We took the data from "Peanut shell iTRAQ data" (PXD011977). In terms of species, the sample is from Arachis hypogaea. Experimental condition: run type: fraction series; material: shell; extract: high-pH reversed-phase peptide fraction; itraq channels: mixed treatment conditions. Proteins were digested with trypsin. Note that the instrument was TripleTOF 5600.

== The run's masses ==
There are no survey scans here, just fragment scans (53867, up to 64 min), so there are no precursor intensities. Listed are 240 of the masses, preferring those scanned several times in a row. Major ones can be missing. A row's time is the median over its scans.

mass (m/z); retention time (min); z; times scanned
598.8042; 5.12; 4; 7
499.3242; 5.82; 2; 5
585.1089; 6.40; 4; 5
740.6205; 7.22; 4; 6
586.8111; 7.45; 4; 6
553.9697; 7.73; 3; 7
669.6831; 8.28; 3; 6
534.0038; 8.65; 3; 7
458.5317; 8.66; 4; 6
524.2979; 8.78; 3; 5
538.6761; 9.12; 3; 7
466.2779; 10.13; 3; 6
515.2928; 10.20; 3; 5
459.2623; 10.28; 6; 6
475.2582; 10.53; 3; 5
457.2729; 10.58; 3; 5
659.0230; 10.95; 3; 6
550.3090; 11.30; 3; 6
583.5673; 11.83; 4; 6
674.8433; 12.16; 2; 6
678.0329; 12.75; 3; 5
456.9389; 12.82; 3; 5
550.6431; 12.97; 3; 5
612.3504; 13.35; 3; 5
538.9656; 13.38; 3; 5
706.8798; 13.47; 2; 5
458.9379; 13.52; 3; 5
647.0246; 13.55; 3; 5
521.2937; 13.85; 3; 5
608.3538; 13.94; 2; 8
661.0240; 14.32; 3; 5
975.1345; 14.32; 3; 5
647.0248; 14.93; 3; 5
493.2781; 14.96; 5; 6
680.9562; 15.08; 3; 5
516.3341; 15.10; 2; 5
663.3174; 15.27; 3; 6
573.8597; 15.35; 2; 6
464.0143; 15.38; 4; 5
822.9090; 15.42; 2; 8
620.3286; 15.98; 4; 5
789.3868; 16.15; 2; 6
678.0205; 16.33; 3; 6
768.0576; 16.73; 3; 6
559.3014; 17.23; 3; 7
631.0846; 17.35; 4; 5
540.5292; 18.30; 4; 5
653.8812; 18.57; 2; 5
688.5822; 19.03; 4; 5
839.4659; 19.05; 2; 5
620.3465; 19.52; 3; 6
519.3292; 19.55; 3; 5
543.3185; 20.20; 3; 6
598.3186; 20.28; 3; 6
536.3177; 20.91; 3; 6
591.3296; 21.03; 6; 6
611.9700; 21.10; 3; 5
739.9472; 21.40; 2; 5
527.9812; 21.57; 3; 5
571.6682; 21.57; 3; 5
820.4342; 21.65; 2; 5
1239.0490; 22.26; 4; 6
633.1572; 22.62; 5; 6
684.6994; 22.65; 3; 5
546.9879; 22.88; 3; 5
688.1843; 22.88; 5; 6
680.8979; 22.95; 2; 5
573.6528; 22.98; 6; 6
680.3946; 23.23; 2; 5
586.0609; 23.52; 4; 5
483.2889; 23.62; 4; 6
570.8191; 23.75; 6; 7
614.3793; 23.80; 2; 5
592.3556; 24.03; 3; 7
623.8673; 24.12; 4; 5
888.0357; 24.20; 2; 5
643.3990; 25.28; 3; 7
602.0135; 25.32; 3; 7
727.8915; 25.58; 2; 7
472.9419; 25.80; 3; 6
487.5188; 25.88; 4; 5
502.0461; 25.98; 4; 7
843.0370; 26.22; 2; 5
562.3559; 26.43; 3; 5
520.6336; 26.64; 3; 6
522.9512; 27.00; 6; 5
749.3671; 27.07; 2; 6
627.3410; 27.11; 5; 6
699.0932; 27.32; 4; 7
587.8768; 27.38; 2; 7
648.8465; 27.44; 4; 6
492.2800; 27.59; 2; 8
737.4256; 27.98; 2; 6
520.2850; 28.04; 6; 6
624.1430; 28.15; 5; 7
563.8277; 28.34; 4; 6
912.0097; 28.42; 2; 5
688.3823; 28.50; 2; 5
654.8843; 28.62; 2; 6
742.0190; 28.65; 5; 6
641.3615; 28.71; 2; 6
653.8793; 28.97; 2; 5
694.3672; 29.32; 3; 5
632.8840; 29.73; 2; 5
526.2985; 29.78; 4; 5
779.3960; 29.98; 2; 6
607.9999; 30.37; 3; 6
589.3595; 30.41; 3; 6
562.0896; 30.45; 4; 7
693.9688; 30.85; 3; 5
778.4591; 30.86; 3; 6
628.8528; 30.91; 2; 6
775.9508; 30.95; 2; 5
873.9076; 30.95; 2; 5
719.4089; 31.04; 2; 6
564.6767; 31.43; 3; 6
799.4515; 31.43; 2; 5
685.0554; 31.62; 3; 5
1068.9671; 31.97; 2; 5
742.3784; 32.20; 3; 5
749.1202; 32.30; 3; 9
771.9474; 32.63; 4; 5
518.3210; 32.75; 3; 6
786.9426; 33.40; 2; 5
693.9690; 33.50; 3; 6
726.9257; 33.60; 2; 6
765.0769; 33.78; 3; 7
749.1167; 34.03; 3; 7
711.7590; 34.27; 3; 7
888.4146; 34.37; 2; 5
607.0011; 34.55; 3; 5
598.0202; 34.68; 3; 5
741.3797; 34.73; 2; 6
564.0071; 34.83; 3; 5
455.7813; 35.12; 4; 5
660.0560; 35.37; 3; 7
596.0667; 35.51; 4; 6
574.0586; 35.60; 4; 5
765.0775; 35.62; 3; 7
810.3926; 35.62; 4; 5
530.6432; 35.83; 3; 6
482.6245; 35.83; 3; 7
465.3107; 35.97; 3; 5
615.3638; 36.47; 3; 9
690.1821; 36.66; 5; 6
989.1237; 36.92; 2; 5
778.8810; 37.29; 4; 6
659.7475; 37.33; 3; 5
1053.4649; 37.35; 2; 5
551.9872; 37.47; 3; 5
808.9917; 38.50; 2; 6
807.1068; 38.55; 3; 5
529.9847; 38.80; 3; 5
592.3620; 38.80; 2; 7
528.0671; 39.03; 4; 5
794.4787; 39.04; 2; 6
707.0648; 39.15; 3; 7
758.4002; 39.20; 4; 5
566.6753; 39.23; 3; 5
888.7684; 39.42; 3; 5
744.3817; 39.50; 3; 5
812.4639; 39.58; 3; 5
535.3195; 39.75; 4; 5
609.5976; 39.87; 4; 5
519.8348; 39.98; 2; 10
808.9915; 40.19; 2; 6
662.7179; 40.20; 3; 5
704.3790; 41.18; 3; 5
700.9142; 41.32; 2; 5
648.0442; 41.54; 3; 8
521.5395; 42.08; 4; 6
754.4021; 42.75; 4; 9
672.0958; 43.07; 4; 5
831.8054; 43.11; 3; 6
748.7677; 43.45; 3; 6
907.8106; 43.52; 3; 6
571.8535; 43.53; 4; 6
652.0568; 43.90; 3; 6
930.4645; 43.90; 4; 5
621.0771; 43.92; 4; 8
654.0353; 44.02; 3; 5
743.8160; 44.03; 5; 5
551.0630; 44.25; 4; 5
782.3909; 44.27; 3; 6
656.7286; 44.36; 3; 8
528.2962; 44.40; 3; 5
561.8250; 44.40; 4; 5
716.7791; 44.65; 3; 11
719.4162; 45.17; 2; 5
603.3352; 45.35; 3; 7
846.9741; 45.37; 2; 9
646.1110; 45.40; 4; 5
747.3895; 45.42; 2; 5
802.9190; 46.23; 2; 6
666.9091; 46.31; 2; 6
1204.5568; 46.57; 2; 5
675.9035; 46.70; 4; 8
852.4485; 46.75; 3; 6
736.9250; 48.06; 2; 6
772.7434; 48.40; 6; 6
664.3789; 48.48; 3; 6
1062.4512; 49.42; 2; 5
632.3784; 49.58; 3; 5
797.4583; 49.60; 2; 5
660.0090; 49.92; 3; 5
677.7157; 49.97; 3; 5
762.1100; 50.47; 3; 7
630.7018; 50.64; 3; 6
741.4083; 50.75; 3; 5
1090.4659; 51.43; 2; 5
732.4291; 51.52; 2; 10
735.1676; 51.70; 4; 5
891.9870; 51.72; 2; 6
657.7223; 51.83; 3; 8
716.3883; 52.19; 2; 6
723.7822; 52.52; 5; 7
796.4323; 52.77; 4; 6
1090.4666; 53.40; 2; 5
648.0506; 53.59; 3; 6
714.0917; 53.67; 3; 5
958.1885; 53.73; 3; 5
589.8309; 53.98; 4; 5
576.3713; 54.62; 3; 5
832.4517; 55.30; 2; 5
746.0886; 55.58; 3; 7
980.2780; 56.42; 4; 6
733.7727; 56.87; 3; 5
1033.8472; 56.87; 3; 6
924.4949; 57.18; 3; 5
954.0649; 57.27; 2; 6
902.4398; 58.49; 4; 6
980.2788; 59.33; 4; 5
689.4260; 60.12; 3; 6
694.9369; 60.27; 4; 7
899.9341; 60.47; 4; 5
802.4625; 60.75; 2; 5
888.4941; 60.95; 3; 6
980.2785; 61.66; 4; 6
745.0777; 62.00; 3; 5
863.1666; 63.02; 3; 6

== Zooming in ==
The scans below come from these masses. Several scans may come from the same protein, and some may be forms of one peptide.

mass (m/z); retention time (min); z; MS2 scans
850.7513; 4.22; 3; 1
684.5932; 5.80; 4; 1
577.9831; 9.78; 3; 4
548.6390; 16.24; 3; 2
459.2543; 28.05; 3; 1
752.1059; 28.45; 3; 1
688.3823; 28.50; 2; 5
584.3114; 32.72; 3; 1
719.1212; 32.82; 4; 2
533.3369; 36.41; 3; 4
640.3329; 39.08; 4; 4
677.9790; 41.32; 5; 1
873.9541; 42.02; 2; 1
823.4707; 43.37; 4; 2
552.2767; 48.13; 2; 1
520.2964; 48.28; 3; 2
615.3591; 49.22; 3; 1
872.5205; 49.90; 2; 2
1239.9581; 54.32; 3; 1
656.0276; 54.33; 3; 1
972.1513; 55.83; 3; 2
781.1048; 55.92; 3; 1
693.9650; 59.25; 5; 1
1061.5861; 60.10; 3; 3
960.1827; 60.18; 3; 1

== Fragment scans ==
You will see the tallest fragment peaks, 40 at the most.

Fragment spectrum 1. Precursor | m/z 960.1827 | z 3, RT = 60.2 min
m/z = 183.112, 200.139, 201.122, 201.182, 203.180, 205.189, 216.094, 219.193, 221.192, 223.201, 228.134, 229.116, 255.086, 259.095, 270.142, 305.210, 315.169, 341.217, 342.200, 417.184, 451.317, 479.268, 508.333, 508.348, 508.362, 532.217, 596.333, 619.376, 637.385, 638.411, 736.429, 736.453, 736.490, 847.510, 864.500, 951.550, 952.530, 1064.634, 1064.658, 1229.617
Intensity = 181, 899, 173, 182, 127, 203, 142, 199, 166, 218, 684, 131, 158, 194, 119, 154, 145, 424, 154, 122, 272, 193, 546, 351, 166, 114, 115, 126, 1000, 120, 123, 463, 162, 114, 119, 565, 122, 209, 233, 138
Matched peaks: y3+ = 637.385 | a2+ = 200.139 | b2+ = 228.134 | y6+ = 951.550 | y2+ = 508.333 | y4+ = 736.453 | b3+ = 341.217 | y1+ = 451.317 | y7+ = 1064.634 | int LS-H2O = 183.112 | int LS = 201.122 | int IDL = 342.200 | intact tag = 305.210 | int ID = 229.116 | y3-H2O+ = 619.376 | y5+ = 864.500 | b6-H2O+ = 596.333
Best match: NILSSVGAEADDGMIDLLLSQVEGK(itraq8) [0.90]

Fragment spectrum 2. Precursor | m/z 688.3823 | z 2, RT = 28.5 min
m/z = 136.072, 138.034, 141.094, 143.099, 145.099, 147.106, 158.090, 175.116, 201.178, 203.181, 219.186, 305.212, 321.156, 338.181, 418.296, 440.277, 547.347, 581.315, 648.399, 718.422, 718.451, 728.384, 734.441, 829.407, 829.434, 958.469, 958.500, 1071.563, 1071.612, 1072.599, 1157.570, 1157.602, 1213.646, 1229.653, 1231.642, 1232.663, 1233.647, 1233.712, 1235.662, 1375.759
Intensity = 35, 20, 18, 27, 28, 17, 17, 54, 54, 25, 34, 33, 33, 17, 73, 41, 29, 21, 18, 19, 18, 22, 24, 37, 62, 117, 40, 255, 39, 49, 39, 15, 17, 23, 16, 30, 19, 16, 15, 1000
Matched peaks: p+ = 1375.759 | y8+ = 958.469 | b1+ = 418.296 | y1+ = 175.116 | y7+ = 829.407 | intact tag = 305.212 | y2-NH3+ = 321.156 | b2+ = 547.347 | y6+ = 728.384 | y5+ = 581.315 | b3+ = 648.399 | y1-NH3+ = 158.090 | y2+ = 338.181
Best match: (itraq8)-LETFSGVYR [0.99]

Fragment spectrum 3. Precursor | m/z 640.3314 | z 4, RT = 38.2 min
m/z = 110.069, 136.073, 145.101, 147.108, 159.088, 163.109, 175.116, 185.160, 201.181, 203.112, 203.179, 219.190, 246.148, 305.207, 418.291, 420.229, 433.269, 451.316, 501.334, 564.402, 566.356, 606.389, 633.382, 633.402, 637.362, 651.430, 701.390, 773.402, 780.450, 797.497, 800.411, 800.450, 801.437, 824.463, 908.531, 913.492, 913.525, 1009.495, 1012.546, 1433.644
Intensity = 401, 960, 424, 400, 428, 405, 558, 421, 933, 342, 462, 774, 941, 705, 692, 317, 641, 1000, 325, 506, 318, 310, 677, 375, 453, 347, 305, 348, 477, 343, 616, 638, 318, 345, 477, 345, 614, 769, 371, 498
Matched peaks: b1+ = 433.269 | b4+ = 800.411 | b5+ = 913.525 | y1+ = 175.116 | y13+ = 1433.644 | b3+ = 637.362 | imm H = 110.069
Best match: (itraq8)-QFGYIVLTTSAGIM(ox)DHEEAR [0.90]

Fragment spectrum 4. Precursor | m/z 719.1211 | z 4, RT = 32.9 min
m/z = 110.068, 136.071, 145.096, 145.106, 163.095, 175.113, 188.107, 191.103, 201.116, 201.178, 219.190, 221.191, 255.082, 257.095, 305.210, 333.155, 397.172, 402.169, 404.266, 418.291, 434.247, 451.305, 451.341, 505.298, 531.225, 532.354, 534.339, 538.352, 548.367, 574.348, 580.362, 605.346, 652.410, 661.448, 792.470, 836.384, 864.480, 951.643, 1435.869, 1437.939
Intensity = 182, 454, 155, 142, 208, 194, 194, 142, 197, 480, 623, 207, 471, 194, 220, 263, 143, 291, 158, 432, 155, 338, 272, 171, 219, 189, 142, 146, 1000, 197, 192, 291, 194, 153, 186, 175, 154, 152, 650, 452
Matched peaks: intact tag = 305.210 | b5+ = 836.384 | b2+ = 505.298 | b1+ = 434.247 | y2+ = 538.352
Best match: (itraq8)-EASEDALGYPEIDEDALVNSK(itraq8) [0.60]

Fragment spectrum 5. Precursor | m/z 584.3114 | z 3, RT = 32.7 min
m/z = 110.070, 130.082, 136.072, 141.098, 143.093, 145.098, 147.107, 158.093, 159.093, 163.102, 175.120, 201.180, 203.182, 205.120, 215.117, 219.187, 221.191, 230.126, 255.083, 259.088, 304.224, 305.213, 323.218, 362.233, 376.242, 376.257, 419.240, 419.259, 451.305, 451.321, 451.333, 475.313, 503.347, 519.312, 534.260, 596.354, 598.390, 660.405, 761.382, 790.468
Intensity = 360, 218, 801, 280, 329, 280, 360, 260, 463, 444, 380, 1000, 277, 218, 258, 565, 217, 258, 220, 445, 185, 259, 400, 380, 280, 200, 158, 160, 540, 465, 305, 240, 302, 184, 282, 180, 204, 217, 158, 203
Matched peaks: y1+ = 175.120 | b1+ = 362.233 | y4+ = 534.260 | y1-NH3+ = 158.093 | intact tag = 305.213 | b2+ = 475.313 | b5+ = 790.468 | y6+ = 761.382
Best match: (itraq8)-GILSDAENLTEER [0.90]

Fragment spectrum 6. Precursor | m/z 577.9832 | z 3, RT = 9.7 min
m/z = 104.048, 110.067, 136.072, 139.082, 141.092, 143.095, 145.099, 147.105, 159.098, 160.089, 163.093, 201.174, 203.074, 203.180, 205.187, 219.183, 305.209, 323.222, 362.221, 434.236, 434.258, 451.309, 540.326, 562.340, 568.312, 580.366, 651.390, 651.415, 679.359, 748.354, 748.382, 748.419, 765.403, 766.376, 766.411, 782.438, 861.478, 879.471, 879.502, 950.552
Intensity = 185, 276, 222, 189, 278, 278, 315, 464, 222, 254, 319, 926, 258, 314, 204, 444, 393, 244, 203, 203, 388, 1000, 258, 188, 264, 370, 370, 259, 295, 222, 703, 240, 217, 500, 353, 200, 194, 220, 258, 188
Matched peaks: b5-H2O+ = 748.382 | b5+ = 766.376 | b1+ = 434.258 | y2+ = 580.366 | y3+ = 651.390 | b4+ = 679.359 | b6+ = 879.471 | y4-NH3+ = 765.403 | y4+ = 782.438 | b6-H2O+ = 861.478 | y2-H2O+ = 562.340
Best match: (itraq8)-ETSGSIAMAEK(itraq8) [0.99]

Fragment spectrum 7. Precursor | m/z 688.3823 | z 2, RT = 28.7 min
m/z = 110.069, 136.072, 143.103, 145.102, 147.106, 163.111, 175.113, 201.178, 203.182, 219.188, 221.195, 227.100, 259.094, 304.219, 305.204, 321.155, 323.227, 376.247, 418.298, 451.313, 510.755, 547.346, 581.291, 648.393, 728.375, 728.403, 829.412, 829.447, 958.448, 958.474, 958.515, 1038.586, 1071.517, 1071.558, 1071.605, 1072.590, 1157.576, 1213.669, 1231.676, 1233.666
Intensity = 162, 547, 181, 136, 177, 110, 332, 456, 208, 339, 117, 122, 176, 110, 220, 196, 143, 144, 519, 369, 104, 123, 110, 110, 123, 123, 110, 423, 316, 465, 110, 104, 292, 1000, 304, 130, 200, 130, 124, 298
Same precursor as scan 2 and at about the same time. Recurring here: scan 2's b1+, b2+, b3+, y6+, y7+ and y8+.
Matched peaks: b1+ = 418.298 | y8+ = 958.474 | y2-NH3+ = 321.155 | y6+ = 728.375 | b2+ = 547.346 | y7+ = 829.412 | b3+ = 648.393 | b7+ = 1038.586
Best match: (itraq8)-LETFSGVYR [0.99]

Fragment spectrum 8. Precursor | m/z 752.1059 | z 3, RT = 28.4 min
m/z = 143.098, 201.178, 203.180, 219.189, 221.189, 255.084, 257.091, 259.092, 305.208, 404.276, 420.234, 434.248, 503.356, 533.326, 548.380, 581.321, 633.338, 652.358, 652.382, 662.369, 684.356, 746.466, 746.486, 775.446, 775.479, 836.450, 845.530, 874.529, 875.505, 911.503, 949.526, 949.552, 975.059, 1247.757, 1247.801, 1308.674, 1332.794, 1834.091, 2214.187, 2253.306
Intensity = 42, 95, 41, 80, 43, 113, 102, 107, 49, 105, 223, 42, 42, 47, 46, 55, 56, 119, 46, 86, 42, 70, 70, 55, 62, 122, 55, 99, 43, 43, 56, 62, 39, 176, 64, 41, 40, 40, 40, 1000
Matched peaks: no ion series assigned
Best match: no reliable match

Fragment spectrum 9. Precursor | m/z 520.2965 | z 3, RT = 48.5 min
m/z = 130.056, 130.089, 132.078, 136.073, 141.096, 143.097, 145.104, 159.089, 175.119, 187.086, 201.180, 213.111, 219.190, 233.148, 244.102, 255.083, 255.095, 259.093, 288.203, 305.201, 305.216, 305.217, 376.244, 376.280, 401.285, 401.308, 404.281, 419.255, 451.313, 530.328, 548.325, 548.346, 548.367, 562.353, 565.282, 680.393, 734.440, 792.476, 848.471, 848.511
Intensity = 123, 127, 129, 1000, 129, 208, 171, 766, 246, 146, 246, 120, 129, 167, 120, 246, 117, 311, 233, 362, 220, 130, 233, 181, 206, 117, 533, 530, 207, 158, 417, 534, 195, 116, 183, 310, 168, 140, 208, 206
Matched peaks: imm Y = 136.073 | imm W = 159.089 | y4+ = 548.346 | b1+ = 404.281 | b3+ = 548.325 | y1+ = 175.119 | y2+ = 288.203 | y7+ = 848.471 | y3+ = 401.285 | a1+ = 376.280 | y5+ = 734.440 | b3-H2O+ = 530.328
Best match: (itraq8)-VSGYGGWFLLR [0.99]

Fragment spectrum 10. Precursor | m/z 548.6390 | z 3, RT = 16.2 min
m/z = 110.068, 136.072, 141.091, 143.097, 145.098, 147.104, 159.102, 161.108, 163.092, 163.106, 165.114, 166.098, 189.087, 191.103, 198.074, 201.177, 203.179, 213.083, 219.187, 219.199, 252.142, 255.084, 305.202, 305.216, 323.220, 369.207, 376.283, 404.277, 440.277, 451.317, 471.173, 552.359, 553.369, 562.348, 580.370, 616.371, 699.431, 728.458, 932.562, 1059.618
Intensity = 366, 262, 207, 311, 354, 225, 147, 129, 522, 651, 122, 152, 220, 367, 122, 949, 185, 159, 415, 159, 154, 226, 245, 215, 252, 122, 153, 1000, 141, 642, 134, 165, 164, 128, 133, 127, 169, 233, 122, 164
Matched peaks: b1+ = 404.277 | y1+ = 451.317 | y3+ = 699.431 | y2+ = 552.359 | a1+ = 376.283 | int PDEE = 471.173 | b3+ = 616.371
Best match: (itraq8)-VPDEEAFTK(itraq8) [0.95]

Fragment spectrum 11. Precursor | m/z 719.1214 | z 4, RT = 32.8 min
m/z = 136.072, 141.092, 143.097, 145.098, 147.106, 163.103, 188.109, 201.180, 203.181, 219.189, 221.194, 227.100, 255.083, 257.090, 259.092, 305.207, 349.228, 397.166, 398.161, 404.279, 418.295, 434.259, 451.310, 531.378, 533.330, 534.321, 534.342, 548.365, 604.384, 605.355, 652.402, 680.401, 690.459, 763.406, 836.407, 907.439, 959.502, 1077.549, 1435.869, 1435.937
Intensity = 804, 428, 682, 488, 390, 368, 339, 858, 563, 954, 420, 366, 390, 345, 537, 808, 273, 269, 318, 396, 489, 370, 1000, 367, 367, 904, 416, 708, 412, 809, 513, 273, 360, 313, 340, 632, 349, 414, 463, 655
Matched peaks: b6+ = 907.439 | y3+ = 652.402 | b8+ = 1077.549 | b1+ = 434.259 | b5+ = 836.407
Best match: (itraq8)-EASEDALGYPEIDEDALVNSK(itraq8) [0.90]

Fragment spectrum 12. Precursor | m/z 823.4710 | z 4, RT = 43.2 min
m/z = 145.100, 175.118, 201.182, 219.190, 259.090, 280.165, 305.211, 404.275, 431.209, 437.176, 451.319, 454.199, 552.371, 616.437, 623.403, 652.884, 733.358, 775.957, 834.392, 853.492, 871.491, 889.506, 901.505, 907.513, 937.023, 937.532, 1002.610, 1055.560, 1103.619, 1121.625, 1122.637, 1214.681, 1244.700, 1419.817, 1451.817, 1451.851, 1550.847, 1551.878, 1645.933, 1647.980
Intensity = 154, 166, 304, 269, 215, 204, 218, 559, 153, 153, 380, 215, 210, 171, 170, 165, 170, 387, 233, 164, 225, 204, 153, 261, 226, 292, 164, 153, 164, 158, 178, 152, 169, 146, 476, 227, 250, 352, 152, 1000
Matched peaks: b1+ = 404.275 | y1+ = 451.319 | y16++ iso1 = 937.532 | b6+ = 907.513 | y16++ = 937.023 | intact tag = 305.211 | y2+ = 552.371 | b6-H2O+ = 889.506 | b8+ iso1 = 1122.637 | y3+ = 623.403 | y10-H2O++ = 652.884 | y5+ = 853.492 | b8-H2O+ = 1103.619 | b8+ = 1121.625 | y11+ = 1419.817
Best match: (itraq8)-VDISTSITPSIPGANNPVTVGITEATK(itraq8) [0.90]

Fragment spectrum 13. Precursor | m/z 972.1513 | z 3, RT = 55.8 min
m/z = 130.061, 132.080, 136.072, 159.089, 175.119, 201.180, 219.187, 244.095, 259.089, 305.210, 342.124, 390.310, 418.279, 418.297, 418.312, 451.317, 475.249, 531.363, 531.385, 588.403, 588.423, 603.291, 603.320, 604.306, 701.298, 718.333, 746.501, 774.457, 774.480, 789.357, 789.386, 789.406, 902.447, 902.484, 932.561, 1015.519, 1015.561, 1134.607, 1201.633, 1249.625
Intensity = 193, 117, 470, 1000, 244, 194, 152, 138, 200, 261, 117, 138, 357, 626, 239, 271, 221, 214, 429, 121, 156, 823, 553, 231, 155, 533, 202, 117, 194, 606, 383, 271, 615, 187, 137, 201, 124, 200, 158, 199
Matched peaks: imm W = 159.089 | y4+ = 603.291 | b1+ = 418.297 | y7+ = 902.447 | y6+ = 789.357 | y5+ = 718.333 | b2+ = 531.385 | intact tag = 305.210 | y1+ = 175.119 | y3+ = 475.249 | y8+ = 1015.519 | b8+ = 1134.607 | b9+ = 1249.625 | b4+ = 774.480 | y9+ = 1201.633 | y5-NH3+ = 701.298 | int N(deam)Q = 244.095 | b6+ = 932.561 | b3+ = 588.403
Best match: (itraq8)-LIGWGTSDDGEDYWLLAN(deam)QWNR [0.90]; or (itraq8)-LIGWGTSDDGEDYWLLANQWN(deam)R [0.05]

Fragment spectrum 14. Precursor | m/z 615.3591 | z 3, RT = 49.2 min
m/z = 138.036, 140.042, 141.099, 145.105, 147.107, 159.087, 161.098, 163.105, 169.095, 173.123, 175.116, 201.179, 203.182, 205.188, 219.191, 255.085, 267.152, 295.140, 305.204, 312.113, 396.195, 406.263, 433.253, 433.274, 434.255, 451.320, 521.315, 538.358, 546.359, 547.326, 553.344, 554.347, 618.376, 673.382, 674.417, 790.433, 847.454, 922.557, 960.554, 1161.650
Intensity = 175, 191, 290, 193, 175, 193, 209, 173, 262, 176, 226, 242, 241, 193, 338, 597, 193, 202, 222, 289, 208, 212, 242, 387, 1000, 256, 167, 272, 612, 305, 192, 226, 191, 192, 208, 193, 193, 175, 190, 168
Matched peaks: b3+ = 546.359 | b2+ = 433.274 | y1+ = 175.116 | b4+ = 674.417
Best match: (itraq8)-GAIQAAELLLQEGAR [0.65]

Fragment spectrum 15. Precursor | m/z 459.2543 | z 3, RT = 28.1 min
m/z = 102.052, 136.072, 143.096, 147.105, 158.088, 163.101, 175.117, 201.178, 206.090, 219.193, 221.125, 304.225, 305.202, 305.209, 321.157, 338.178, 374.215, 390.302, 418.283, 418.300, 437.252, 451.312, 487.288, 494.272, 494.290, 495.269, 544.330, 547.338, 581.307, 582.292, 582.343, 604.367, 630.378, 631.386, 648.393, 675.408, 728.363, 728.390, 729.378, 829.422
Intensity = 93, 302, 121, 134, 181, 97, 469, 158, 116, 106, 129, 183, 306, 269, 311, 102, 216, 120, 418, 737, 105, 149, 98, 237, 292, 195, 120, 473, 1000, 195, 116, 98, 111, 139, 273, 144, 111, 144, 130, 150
Same neutral mass as scan 2, in a different charge state and at about the same time. The peaks in common include that scan's b1+, b2+, b3+, y1+, y2+, y5+ and y7+.
Matched peaks: y5+ = 581.307 | b1+ = 418.300 | b2+ = 547.338 | y1+ = 175.117 | y2-NH3+ = 321.157 | b3+ = 648.393 | y4+ = 494.272 | y7+ = 829.422 | a1+ = 390.302 | b3-H2O+ = 630.378 | y6+ = 728.363 | y3+ = 437.252 | y2+ = 338.178
Best match: (itraq8)-LETFSGVYR [0.99]

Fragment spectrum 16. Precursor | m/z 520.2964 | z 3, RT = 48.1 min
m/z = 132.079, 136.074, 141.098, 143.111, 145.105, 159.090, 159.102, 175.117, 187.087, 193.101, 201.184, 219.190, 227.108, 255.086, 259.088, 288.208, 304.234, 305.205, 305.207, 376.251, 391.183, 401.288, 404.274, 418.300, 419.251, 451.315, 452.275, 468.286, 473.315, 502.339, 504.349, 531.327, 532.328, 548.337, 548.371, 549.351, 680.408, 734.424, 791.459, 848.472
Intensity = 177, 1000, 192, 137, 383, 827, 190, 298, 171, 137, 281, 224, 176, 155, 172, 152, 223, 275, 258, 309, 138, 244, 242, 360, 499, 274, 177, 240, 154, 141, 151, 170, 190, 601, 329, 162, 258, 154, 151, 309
Same precursor as scan 9 and at about the same time. The peaks in common include that scan's b1+, b3+, y1+, y2+, y3+, y5+ and y7+.
Matched peaks: imm Y = 136.074 | imm W = 159.090 | b3+ = 548.337 | y7+ = 848.472 | y1+ = 175.117 | y3+ = 401.288 | b1+ = 404.274 | y4-NH3+ = 531.327 | y5+ = 734.424 | y2+ = 288.208 | y6+ = 791.459
Best match: (itraq8)-VSGYGGWFLLR [0.99]

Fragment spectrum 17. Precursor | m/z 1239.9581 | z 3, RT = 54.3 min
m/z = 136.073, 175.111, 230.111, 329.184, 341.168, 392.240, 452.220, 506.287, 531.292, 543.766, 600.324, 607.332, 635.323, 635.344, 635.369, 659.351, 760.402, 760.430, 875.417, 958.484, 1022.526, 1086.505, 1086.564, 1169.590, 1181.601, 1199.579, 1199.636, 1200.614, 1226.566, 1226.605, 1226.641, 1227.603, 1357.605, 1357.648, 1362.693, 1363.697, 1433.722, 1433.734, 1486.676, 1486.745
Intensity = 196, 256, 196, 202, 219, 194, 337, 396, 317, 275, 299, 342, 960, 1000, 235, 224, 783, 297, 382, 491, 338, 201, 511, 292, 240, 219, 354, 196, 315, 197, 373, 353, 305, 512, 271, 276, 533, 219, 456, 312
Matched peaks: b3+ = 635.323 | y6+ = 760.402 | b10+ = 1433.722 | b6+ = 958.484 | y12+ = 1486.676 | b2+ = 506.287 | y7+ = 875.417 | b8+ = 1199.636 | a3+ = 607.332 | y4+ = 531.292 | y10+ = 1226.566 | y11+ = 1357.605 | b9+ iso1 = 1363.697 | b9+ = 1362.693 | b8-H2O+ = 1181.601 | y5+ = 659.351 | int QLS = 329.184 | b1+ = 392.240
Best match: (itraq8)-SNEPPEQLYATQLSQLQEMGFFDTQENIR [0.99]

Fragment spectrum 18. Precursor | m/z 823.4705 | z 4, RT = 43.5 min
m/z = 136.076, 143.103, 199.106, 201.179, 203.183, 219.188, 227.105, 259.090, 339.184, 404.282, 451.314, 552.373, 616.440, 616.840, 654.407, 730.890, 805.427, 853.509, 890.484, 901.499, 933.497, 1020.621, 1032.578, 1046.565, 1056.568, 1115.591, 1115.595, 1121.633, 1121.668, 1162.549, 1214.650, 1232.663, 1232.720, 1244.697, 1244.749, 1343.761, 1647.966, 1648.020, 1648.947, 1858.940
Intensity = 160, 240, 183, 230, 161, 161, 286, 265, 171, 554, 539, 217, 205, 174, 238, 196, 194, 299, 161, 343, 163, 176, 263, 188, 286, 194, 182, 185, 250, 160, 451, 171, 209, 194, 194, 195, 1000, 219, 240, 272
The same precursor as scan 12 and at about the same time. Shared peaks include that scan's b1+, b8+, y1+, y2+ and y5+.
Matched peaks: b1+ = 404.282 | y1+ = 451.314 | y5+ = 853.509 | y2+ = 552.373 | b8+ = 1121.633
Best match: (itraq8)-VDISTSITPSIPGANNPVTVGITEATK(itraq8) [0.60]

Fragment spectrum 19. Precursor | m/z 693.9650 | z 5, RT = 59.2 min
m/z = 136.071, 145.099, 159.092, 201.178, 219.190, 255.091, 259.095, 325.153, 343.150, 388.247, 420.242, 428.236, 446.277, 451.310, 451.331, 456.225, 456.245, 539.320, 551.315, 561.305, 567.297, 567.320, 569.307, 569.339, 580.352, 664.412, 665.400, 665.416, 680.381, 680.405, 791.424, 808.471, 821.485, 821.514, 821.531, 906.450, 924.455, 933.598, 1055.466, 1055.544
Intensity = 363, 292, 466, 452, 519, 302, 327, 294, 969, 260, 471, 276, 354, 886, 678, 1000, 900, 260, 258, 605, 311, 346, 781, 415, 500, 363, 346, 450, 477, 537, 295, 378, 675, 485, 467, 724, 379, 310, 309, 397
Matched peaks: y1+ = 451.310 | y2+ = 580.352 | b3+ = 680.381 | imm Y = 136.071 | b2+ = 567.297
Best match: (itraq8)-DFLQSPLQPLMDNLEAQTYETFEK(itraq8) [0.60]

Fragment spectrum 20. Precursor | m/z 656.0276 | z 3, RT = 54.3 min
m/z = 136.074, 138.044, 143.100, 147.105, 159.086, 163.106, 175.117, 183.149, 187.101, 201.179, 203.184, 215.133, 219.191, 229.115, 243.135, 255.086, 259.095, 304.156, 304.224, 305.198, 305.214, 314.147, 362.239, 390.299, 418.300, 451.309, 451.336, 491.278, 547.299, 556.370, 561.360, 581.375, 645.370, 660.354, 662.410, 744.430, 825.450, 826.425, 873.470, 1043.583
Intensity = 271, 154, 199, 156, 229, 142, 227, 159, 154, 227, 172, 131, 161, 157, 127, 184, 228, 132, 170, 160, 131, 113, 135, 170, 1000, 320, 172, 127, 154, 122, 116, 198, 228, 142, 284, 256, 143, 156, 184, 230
Matched peaks: b1+ = 418.300 | b3+ = 662.410 | y6+ = 744.430 | y9+ = 1043.583 | y1+ = 175.117 | y7+ = 873.470 | a1+ = 390.299 | y2+ = 304.156 | intact tag = 305.214
Best match: (itraq8)-LPFC(cam)TGLEVVLEER [0.99]

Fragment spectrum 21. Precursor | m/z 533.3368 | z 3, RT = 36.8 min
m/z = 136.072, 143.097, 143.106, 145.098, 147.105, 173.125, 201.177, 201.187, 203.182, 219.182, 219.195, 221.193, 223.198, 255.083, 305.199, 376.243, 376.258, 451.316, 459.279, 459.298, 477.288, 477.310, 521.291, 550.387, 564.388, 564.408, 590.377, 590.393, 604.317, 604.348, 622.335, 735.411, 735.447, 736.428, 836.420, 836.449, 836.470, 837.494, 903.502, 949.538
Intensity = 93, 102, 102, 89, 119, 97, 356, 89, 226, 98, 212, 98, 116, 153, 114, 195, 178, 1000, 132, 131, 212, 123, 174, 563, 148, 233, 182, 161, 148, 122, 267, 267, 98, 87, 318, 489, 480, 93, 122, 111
Matched peaks: y1+ = 451.316 | y2+ = 550.387 | b5+ = 836.449 | b2+ = 477.288 | b1+ = 376.243 | b3+ = 590.377 | b2-H2O+ = 459.279 | b6+ = 949.538
Best match: (itraq8)-ATIMDLVVK(itraq8) [0.99]

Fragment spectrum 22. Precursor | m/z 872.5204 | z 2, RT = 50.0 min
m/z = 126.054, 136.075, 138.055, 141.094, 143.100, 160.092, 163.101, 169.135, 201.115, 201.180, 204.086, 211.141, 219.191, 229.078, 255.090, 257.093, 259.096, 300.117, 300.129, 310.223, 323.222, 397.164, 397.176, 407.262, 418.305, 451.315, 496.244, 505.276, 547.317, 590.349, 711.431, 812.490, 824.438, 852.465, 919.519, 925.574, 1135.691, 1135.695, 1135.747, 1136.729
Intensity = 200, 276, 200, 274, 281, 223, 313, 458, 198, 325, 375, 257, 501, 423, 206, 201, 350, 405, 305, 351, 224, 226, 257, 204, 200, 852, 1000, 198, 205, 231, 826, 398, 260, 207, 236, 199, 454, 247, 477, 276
Matched peaks: b5+ = 496.244 | y1+ = 451.315 | y3+ = 711.431 | b2+ = 229.078 | b3+ = 300.117 | y4+ = 812.490 | imm Y = 136.075 | b4+ = 397.176 | y7+ = 1135.695 | int PVIP = 407.262 | y5+ = 925.574
Best match: (ac)-GEAPVIPLLTPYK(itraq8) [0.99]

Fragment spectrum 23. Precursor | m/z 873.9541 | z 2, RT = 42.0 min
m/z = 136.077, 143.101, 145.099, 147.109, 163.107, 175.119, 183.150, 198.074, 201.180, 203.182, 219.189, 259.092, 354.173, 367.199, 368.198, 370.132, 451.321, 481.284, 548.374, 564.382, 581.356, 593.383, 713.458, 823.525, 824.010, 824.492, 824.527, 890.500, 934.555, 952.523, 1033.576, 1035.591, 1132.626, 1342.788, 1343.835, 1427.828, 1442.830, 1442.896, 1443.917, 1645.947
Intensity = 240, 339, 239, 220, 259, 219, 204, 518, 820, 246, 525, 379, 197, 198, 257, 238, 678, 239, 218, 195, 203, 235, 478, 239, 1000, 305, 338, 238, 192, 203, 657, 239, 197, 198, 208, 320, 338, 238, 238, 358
Matched peaks: no ion series assigned
Best match: no confident match

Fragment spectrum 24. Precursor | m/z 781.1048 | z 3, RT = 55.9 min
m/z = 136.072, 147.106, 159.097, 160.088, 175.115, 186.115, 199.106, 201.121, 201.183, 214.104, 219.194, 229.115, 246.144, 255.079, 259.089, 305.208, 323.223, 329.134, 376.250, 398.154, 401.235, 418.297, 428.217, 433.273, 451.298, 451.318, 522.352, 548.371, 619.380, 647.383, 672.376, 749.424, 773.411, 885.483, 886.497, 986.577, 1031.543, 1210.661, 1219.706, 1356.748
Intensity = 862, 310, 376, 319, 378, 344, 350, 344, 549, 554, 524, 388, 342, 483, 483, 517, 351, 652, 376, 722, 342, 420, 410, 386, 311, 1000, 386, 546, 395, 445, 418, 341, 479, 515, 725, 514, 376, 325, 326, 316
Matched peaks: b5+ = 886.497 | y8+ = 885.483 | b4+ = 773.411 | y6+ = 672.376 | b1+ = 376.250 | y12+ = 1356.748
Best match: (itraq8)-AFSYLVFPNLNVSALPER [0.90]

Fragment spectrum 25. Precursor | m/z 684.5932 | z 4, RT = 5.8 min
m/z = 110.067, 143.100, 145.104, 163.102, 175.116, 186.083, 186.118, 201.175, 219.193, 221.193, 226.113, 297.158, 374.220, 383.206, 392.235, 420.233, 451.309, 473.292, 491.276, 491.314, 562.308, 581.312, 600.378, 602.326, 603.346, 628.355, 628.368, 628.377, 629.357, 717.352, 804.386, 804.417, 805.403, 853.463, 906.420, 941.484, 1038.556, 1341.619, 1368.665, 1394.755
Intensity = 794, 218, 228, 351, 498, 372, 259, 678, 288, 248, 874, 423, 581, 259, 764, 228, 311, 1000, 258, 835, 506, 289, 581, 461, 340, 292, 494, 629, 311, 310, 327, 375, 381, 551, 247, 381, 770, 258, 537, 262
Matched peaks: y4+ = 473.292 | b2+ = 491.314 | b7+ = 1038.556 | a3+ = 600.378 | y1+ = 175.116 | b3+ = 628.368 | y5+ = 602.326 | int PQA = 297.158 | y7+ = 804.386 | y6+ = 717.352 | b11+ = 1394.755 | y12+ = 1341.619 | y17++ = 906.420
Best match: (itraq8)-SVHPQANVAADASQNHSDEGLQR [0.90]

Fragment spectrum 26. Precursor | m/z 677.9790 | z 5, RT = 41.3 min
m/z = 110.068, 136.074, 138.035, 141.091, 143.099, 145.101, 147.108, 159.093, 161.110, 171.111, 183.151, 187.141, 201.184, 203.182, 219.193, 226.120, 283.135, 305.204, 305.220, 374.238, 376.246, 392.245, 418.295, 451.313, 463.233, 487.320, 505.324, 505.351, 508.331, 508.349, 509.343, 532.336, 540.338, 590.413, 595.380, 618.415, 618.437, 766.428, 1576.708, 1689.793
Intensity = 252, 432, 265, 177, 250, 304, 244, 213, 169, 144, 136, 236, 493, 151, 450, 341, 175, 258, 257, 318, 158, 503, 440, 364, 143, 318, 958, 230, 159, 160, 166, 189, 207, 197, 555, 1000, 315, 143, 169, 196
Matched peaks: b3+ = 618.415 | b2+ = 505.324 | y3+ = 595.380 | b1+ = 392.245 | y1+ = 451.313 | b2-H2O+ = 487.320 | a3+ = 590.413 | y2+ = 508.331
Best match: (itraq8)-SLIPQGPTIGDVDGDGHTELVVATLSGK(itraq8) picked at isotope +1 [0.55]

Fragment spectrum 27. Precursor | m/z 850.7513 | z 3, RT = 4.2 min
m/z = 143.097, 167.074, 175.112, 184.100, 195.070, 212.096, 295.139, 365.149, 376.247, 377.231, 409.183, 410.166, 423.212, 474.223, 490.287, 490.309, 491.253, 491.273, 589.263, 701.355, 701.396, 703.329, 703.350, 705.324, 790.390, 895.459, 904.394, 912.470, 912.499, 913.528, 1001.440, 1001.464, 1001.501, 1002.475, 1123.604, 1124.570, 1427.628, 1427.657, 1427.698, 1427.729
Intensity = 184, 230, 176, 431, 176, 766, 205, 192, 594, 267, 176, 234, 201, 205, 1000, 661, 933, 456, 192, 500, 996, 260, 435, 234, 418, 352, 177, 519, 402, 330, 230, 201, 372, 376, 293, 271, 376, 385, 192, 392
Matched peaks: b2+ = 490.287 | b4+ = 701.396 | y4+ = 491.253 | b1+ = 376.247 | b6+ = 912.470 | y13+ = 1427.657 | b6-NH3+ = 895.459 | y6+ = 703.329 | y13-H2O++ = 705.324 | y4-NH3+ = 474.223 | y9+ = 1001.464 | y5-NH3+ = 589.263 | y8+ = 904.394
Best match: (itraq8)-ANPNPNPNPNTNPNSPN(deam)NTTR [0.90]

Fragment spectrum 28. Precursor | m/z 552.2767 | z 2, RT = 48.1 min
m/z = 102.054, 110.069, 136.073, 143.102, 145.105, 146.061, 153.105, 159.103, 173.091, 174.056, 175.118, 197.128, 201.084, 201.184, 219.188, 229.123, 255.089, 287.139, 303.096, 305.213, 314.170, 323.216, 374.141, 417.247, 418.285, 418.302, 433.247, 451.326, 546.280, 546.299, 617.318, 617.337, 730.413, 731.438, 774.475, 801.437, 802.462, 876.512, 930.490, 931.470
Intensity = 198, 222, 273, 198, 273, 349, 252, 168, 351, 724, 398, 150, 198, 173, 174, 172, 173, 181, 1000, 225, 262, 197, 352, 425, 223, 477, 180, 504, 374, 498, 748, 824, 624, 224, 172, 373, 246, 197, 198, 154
Matched peaks: b2+ = 303.096 | y5+ = 617.318 | b1+ = 174.056 | y6+ = 730.413 | y3+ = 417.247 | y1+ = 175.118 | y4+ = 546.280 | y7+ = 801.437 | b3+ = 374.141 | int EA-CO = 173.091 | a1+ = 146.061 | int EAL = 314.170 | imm E = 102.054 | int EA = 201.084 | y8+ = 930.490 | y2-NH3+ = 287.139
Best match: (ac)-MEALAELER [0.99]

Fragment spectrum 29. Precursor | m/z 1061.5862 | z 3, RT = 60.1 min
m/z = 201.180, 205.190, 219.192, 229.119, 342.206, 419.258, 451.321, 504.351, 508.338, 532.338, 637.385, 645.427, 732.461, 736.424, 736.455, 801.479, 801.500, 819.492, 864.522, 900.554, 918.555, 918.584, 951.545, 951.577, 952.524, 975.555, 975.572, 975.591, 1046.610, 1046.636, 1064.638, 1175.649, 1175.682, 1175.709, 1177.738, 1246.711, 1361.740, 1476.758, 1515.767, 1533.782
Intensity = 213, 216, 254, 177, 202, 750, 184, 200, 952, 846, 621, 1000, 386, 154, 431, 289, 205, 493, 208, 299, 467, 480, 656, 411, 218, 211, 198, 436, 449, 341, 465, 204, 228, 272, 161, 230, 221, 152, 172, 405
Relative to scan 1, this peptide measures about 304.21 Da heavier. Shared peaks include scan 1's y1+, y2+, y3+, y4+, y6+ and y7+. Shifted by that mass: that scan's b2+ to 532.338, b3+ to 645.427.
Matched peaks: b3+ = 645.427 | y2+ = 508.338 | b2+ = 532.338 | b1+ = 419.258 | y6+ = 951.545 | y3+ = 637.385 | b5+ = 819.492 | b6+ = 918.555 | y7+ = 1064.638 | b8+ = 1046.610 | y4+ = 736.455 | b13+ = 1533.782 | b4+ = 732.461 | b6-H2O+ = 900.554 | b5-H2O+ = 801.479 | b10+ = 1246.711 | b11+ = 1361.740 | y5+ = 864.522 | b9+ = 1175.649 | int IDL = 342.206 | a2+ = 504.351 | b7+ = 975.572 | y1+ = 451.321 | int ID = 229.119 | b13-H2O+ = 1515.767 | y8+ = 1177.738 | b12+ = 1476.758
Best match: (itraq8)-NILSSVGAEADDGMIDLLLSQVEGK(itraq8) [0.99]

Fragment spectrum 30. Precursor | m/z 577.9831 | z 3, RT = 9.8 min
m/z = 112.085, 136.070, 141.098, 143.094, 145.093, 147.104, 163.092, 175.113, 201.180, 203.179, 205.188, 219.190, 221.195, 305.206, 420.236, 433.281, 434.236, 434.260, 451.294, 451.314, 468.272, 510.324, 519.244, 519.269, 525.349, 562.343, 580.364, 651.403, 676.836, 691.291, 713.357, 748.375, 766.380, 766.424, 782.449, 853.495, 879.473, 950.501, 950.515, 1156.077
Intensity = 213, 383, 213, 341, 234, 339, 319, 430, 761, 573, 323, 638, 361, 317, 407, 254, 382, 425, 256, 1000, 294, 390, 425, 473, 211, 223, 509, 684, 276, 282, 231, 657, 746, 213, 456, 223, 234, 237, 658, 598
Same precursor as scan 6 and at about the same time. Recurring here: that scan's b1+, b5+, b6+, y2+, y3+ and y4+.
Matched peaks: y1+ = 451.314 | b5+ = 766.380 | y3+ = 651.403 | b7+ = 950.515 | b5-H2O+ = 748.375 | y2+ = 580.364 | y4+ = 782.449 | b1+ = 434.260 | b6+ = 879.473 | y2-H2O+ = 562.343 | y5+ = 853.495
Best match: (itraq8)-ETSGSIAMAEK(itraq8) [0.99]

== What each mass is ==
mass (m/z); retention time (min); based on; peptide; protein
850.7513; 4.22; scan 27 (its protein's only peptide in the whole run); (itraq8)-ANPNPNPNPNTNPNSPN(deam)NTTR; DUF8204 domain-containing protein (A0A445A8P8) (rests on one peptide)
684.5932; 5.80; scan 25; (itraq8)-SVHPQANVAADASQNHSDEGLQR; Protein arginine N-methyltransferase (A0A444XYC2)
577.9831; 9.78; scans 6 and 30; (itraq8)-ETSGSIAMAEK(itraq8); Nuclear pore complex protein (A0A444XRB3)
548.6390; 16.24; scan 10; (itraq8)-VPDEEAFTK(itraq8); Protein arginine N-methyltransferase (A0A444XYC2)
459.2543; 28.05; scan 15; (itraq8)-LETFSGVYR; 40S ribosomal protein S7 (A0A445DA11)
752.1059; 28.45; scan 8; unknown; -
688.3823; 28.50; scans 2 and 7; (itraq8)-LETFSGVYR; 40S ribosomal protein S7 (A0A445DA11)
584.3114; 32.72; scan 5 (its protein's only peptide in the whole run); (itraq8)-GILSDAENLTEER; (+)-neomenthol dehydrogenase (A0A445ADL2) (rests on one peptide)
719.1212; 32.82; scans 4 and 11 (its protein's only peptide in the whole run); (itraq8)-EASEDALGYPEIDEDALVNSK(itraq8); DEX1 C-terminal domain-containing protein (A0A445EAT9) (rests on one peptide)
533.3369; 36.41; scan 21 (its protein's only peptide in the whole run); (itraq8)-ATIMDLVVK(itraq8); FAM86 N-terminal domain-containing protein (A0A444YK47) (rests on one peptide)
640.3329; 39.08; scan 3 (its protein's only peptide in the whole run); (itraq8)-QFGYIVLTTSAGIM(ox)DHEEAR; 30S ribosomal protein S8, chloroplastic (A0A444XVM3) (rests on one peptide)
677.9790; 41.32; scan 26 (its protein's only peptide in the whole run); (itraq8)-SLIPQGPTIGDVDGDGHTELVVATLSGK(itraq8) picked at isotope +1 (uncertain); DEX1 C-terminal domain-containing protein (A0A445EAT9), if the peptide is right (rests on one peptide)
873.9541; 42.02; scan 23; unknown; -
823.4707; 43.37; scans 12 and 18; (itraq8)-VDISTSITPSIPGANNPVTVGITEATK(itraq8); Nuclear pore complex protein (A0A444XRB3)
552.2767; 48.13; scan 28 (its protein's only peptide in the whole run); (ac)-MEALAELER; YbaK/aminoacyl-tRNA synthetase-associated domain-containing protein (A0A445ASD6) (rests on one peptide)
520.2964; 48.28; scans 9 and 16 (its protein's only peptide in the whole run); (itraq8)-VSGYGGWFLLR; phosphoglucomutase (alpha-D-glucose-1,6-bisphosphate-dependent) (A0A445BCX8) (rests on one peptide)
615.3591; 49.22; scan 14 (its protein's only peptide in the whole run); (itraq8)-GAIQAAELLLQEGAR (uncertain); S-acyltransferase (A0A445EMM7), if the peptide is right (rests on one peptide)
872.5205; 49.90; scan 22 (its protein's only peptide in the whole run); (ac)-GEAPVIPLLTPYK(itraq8); NADH:flavin oxidoreductase/NADH oxidase N-terminal domain-containing protein (A0A445CWS4) (rests on one peptide)
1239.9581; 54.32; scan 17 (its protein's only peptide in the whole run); (itraq8)-SNEPPEQLYATQLSQLQEMGFFDTQENIR; Ubiquitin domain-containing protein (A0A445EU36) (rests on one peptide)
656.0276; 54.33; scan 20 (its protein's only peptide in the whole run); (itraq8)-LPFC(cam)TGLEVVLEER; DUF8204 domain-containing protein (A0A445A8P8) (rests on one peptide)
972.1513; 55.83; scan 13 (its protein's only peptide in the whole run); (itraq8)-LIGWGTSDDGEDYWLLAN(deam)QWNR (site uncertain); Peptidase C1A papain C-terminal domain-containing protein (A0A445CN03) (rests on one peptide)
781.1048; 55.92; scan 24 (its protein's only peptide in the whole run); (itraq8)-AFSYLVFPNLNVSALPER; Exosome complex exonuclease RRP46 homolog (A0A445A0Y2) (rests on one peptide)
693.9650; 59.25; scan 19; (itraq8)-DFLQSPLQPLMDNLEAQTYETFEK(itraq8) (uncertain); Protein arginine N-methyltransferase (A0A444XYC2), if the peptide is right
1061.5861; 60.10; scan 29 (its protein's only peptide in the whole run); (itraq8)-NILSSVGAEADDGMIDLLLSQVEGK(itraq8); 60S acidic ribosomal protein (A0A445EUK7) (rests on one peptide)
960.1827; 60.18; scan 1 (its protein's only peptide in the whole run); NILSSVGAEADDGMIDLLLSQVEGK(itraq8); 60S acidic ribosomal protein (A0A445EUK7) (rests on one peptide)

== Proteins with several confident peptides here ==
- Scans 6, 12 and 30: 2 peptides of Nuclear pore complex protein (Ahy_B09g098439, A0A444XRB3). These scans cover residues 613-623 and 652-678 of its 1372 residues. Scan 18 may belong here too.
- Scans 10 and 25: 2 peptides of Protein arginine N-methyltransferase (Ahy_B08g089626, A0A444XYC2). These scans cover residues 262-284 and 359-367 of its 646 residues. Scan 19 may belong here too.
- Scans 20 and 27: 2 peptides of DUF8204 domain-containing protein (Ahy_B03g068041, A0A445A8P8). These scans cover residues 30-50 and 135-148 of its 209 residues.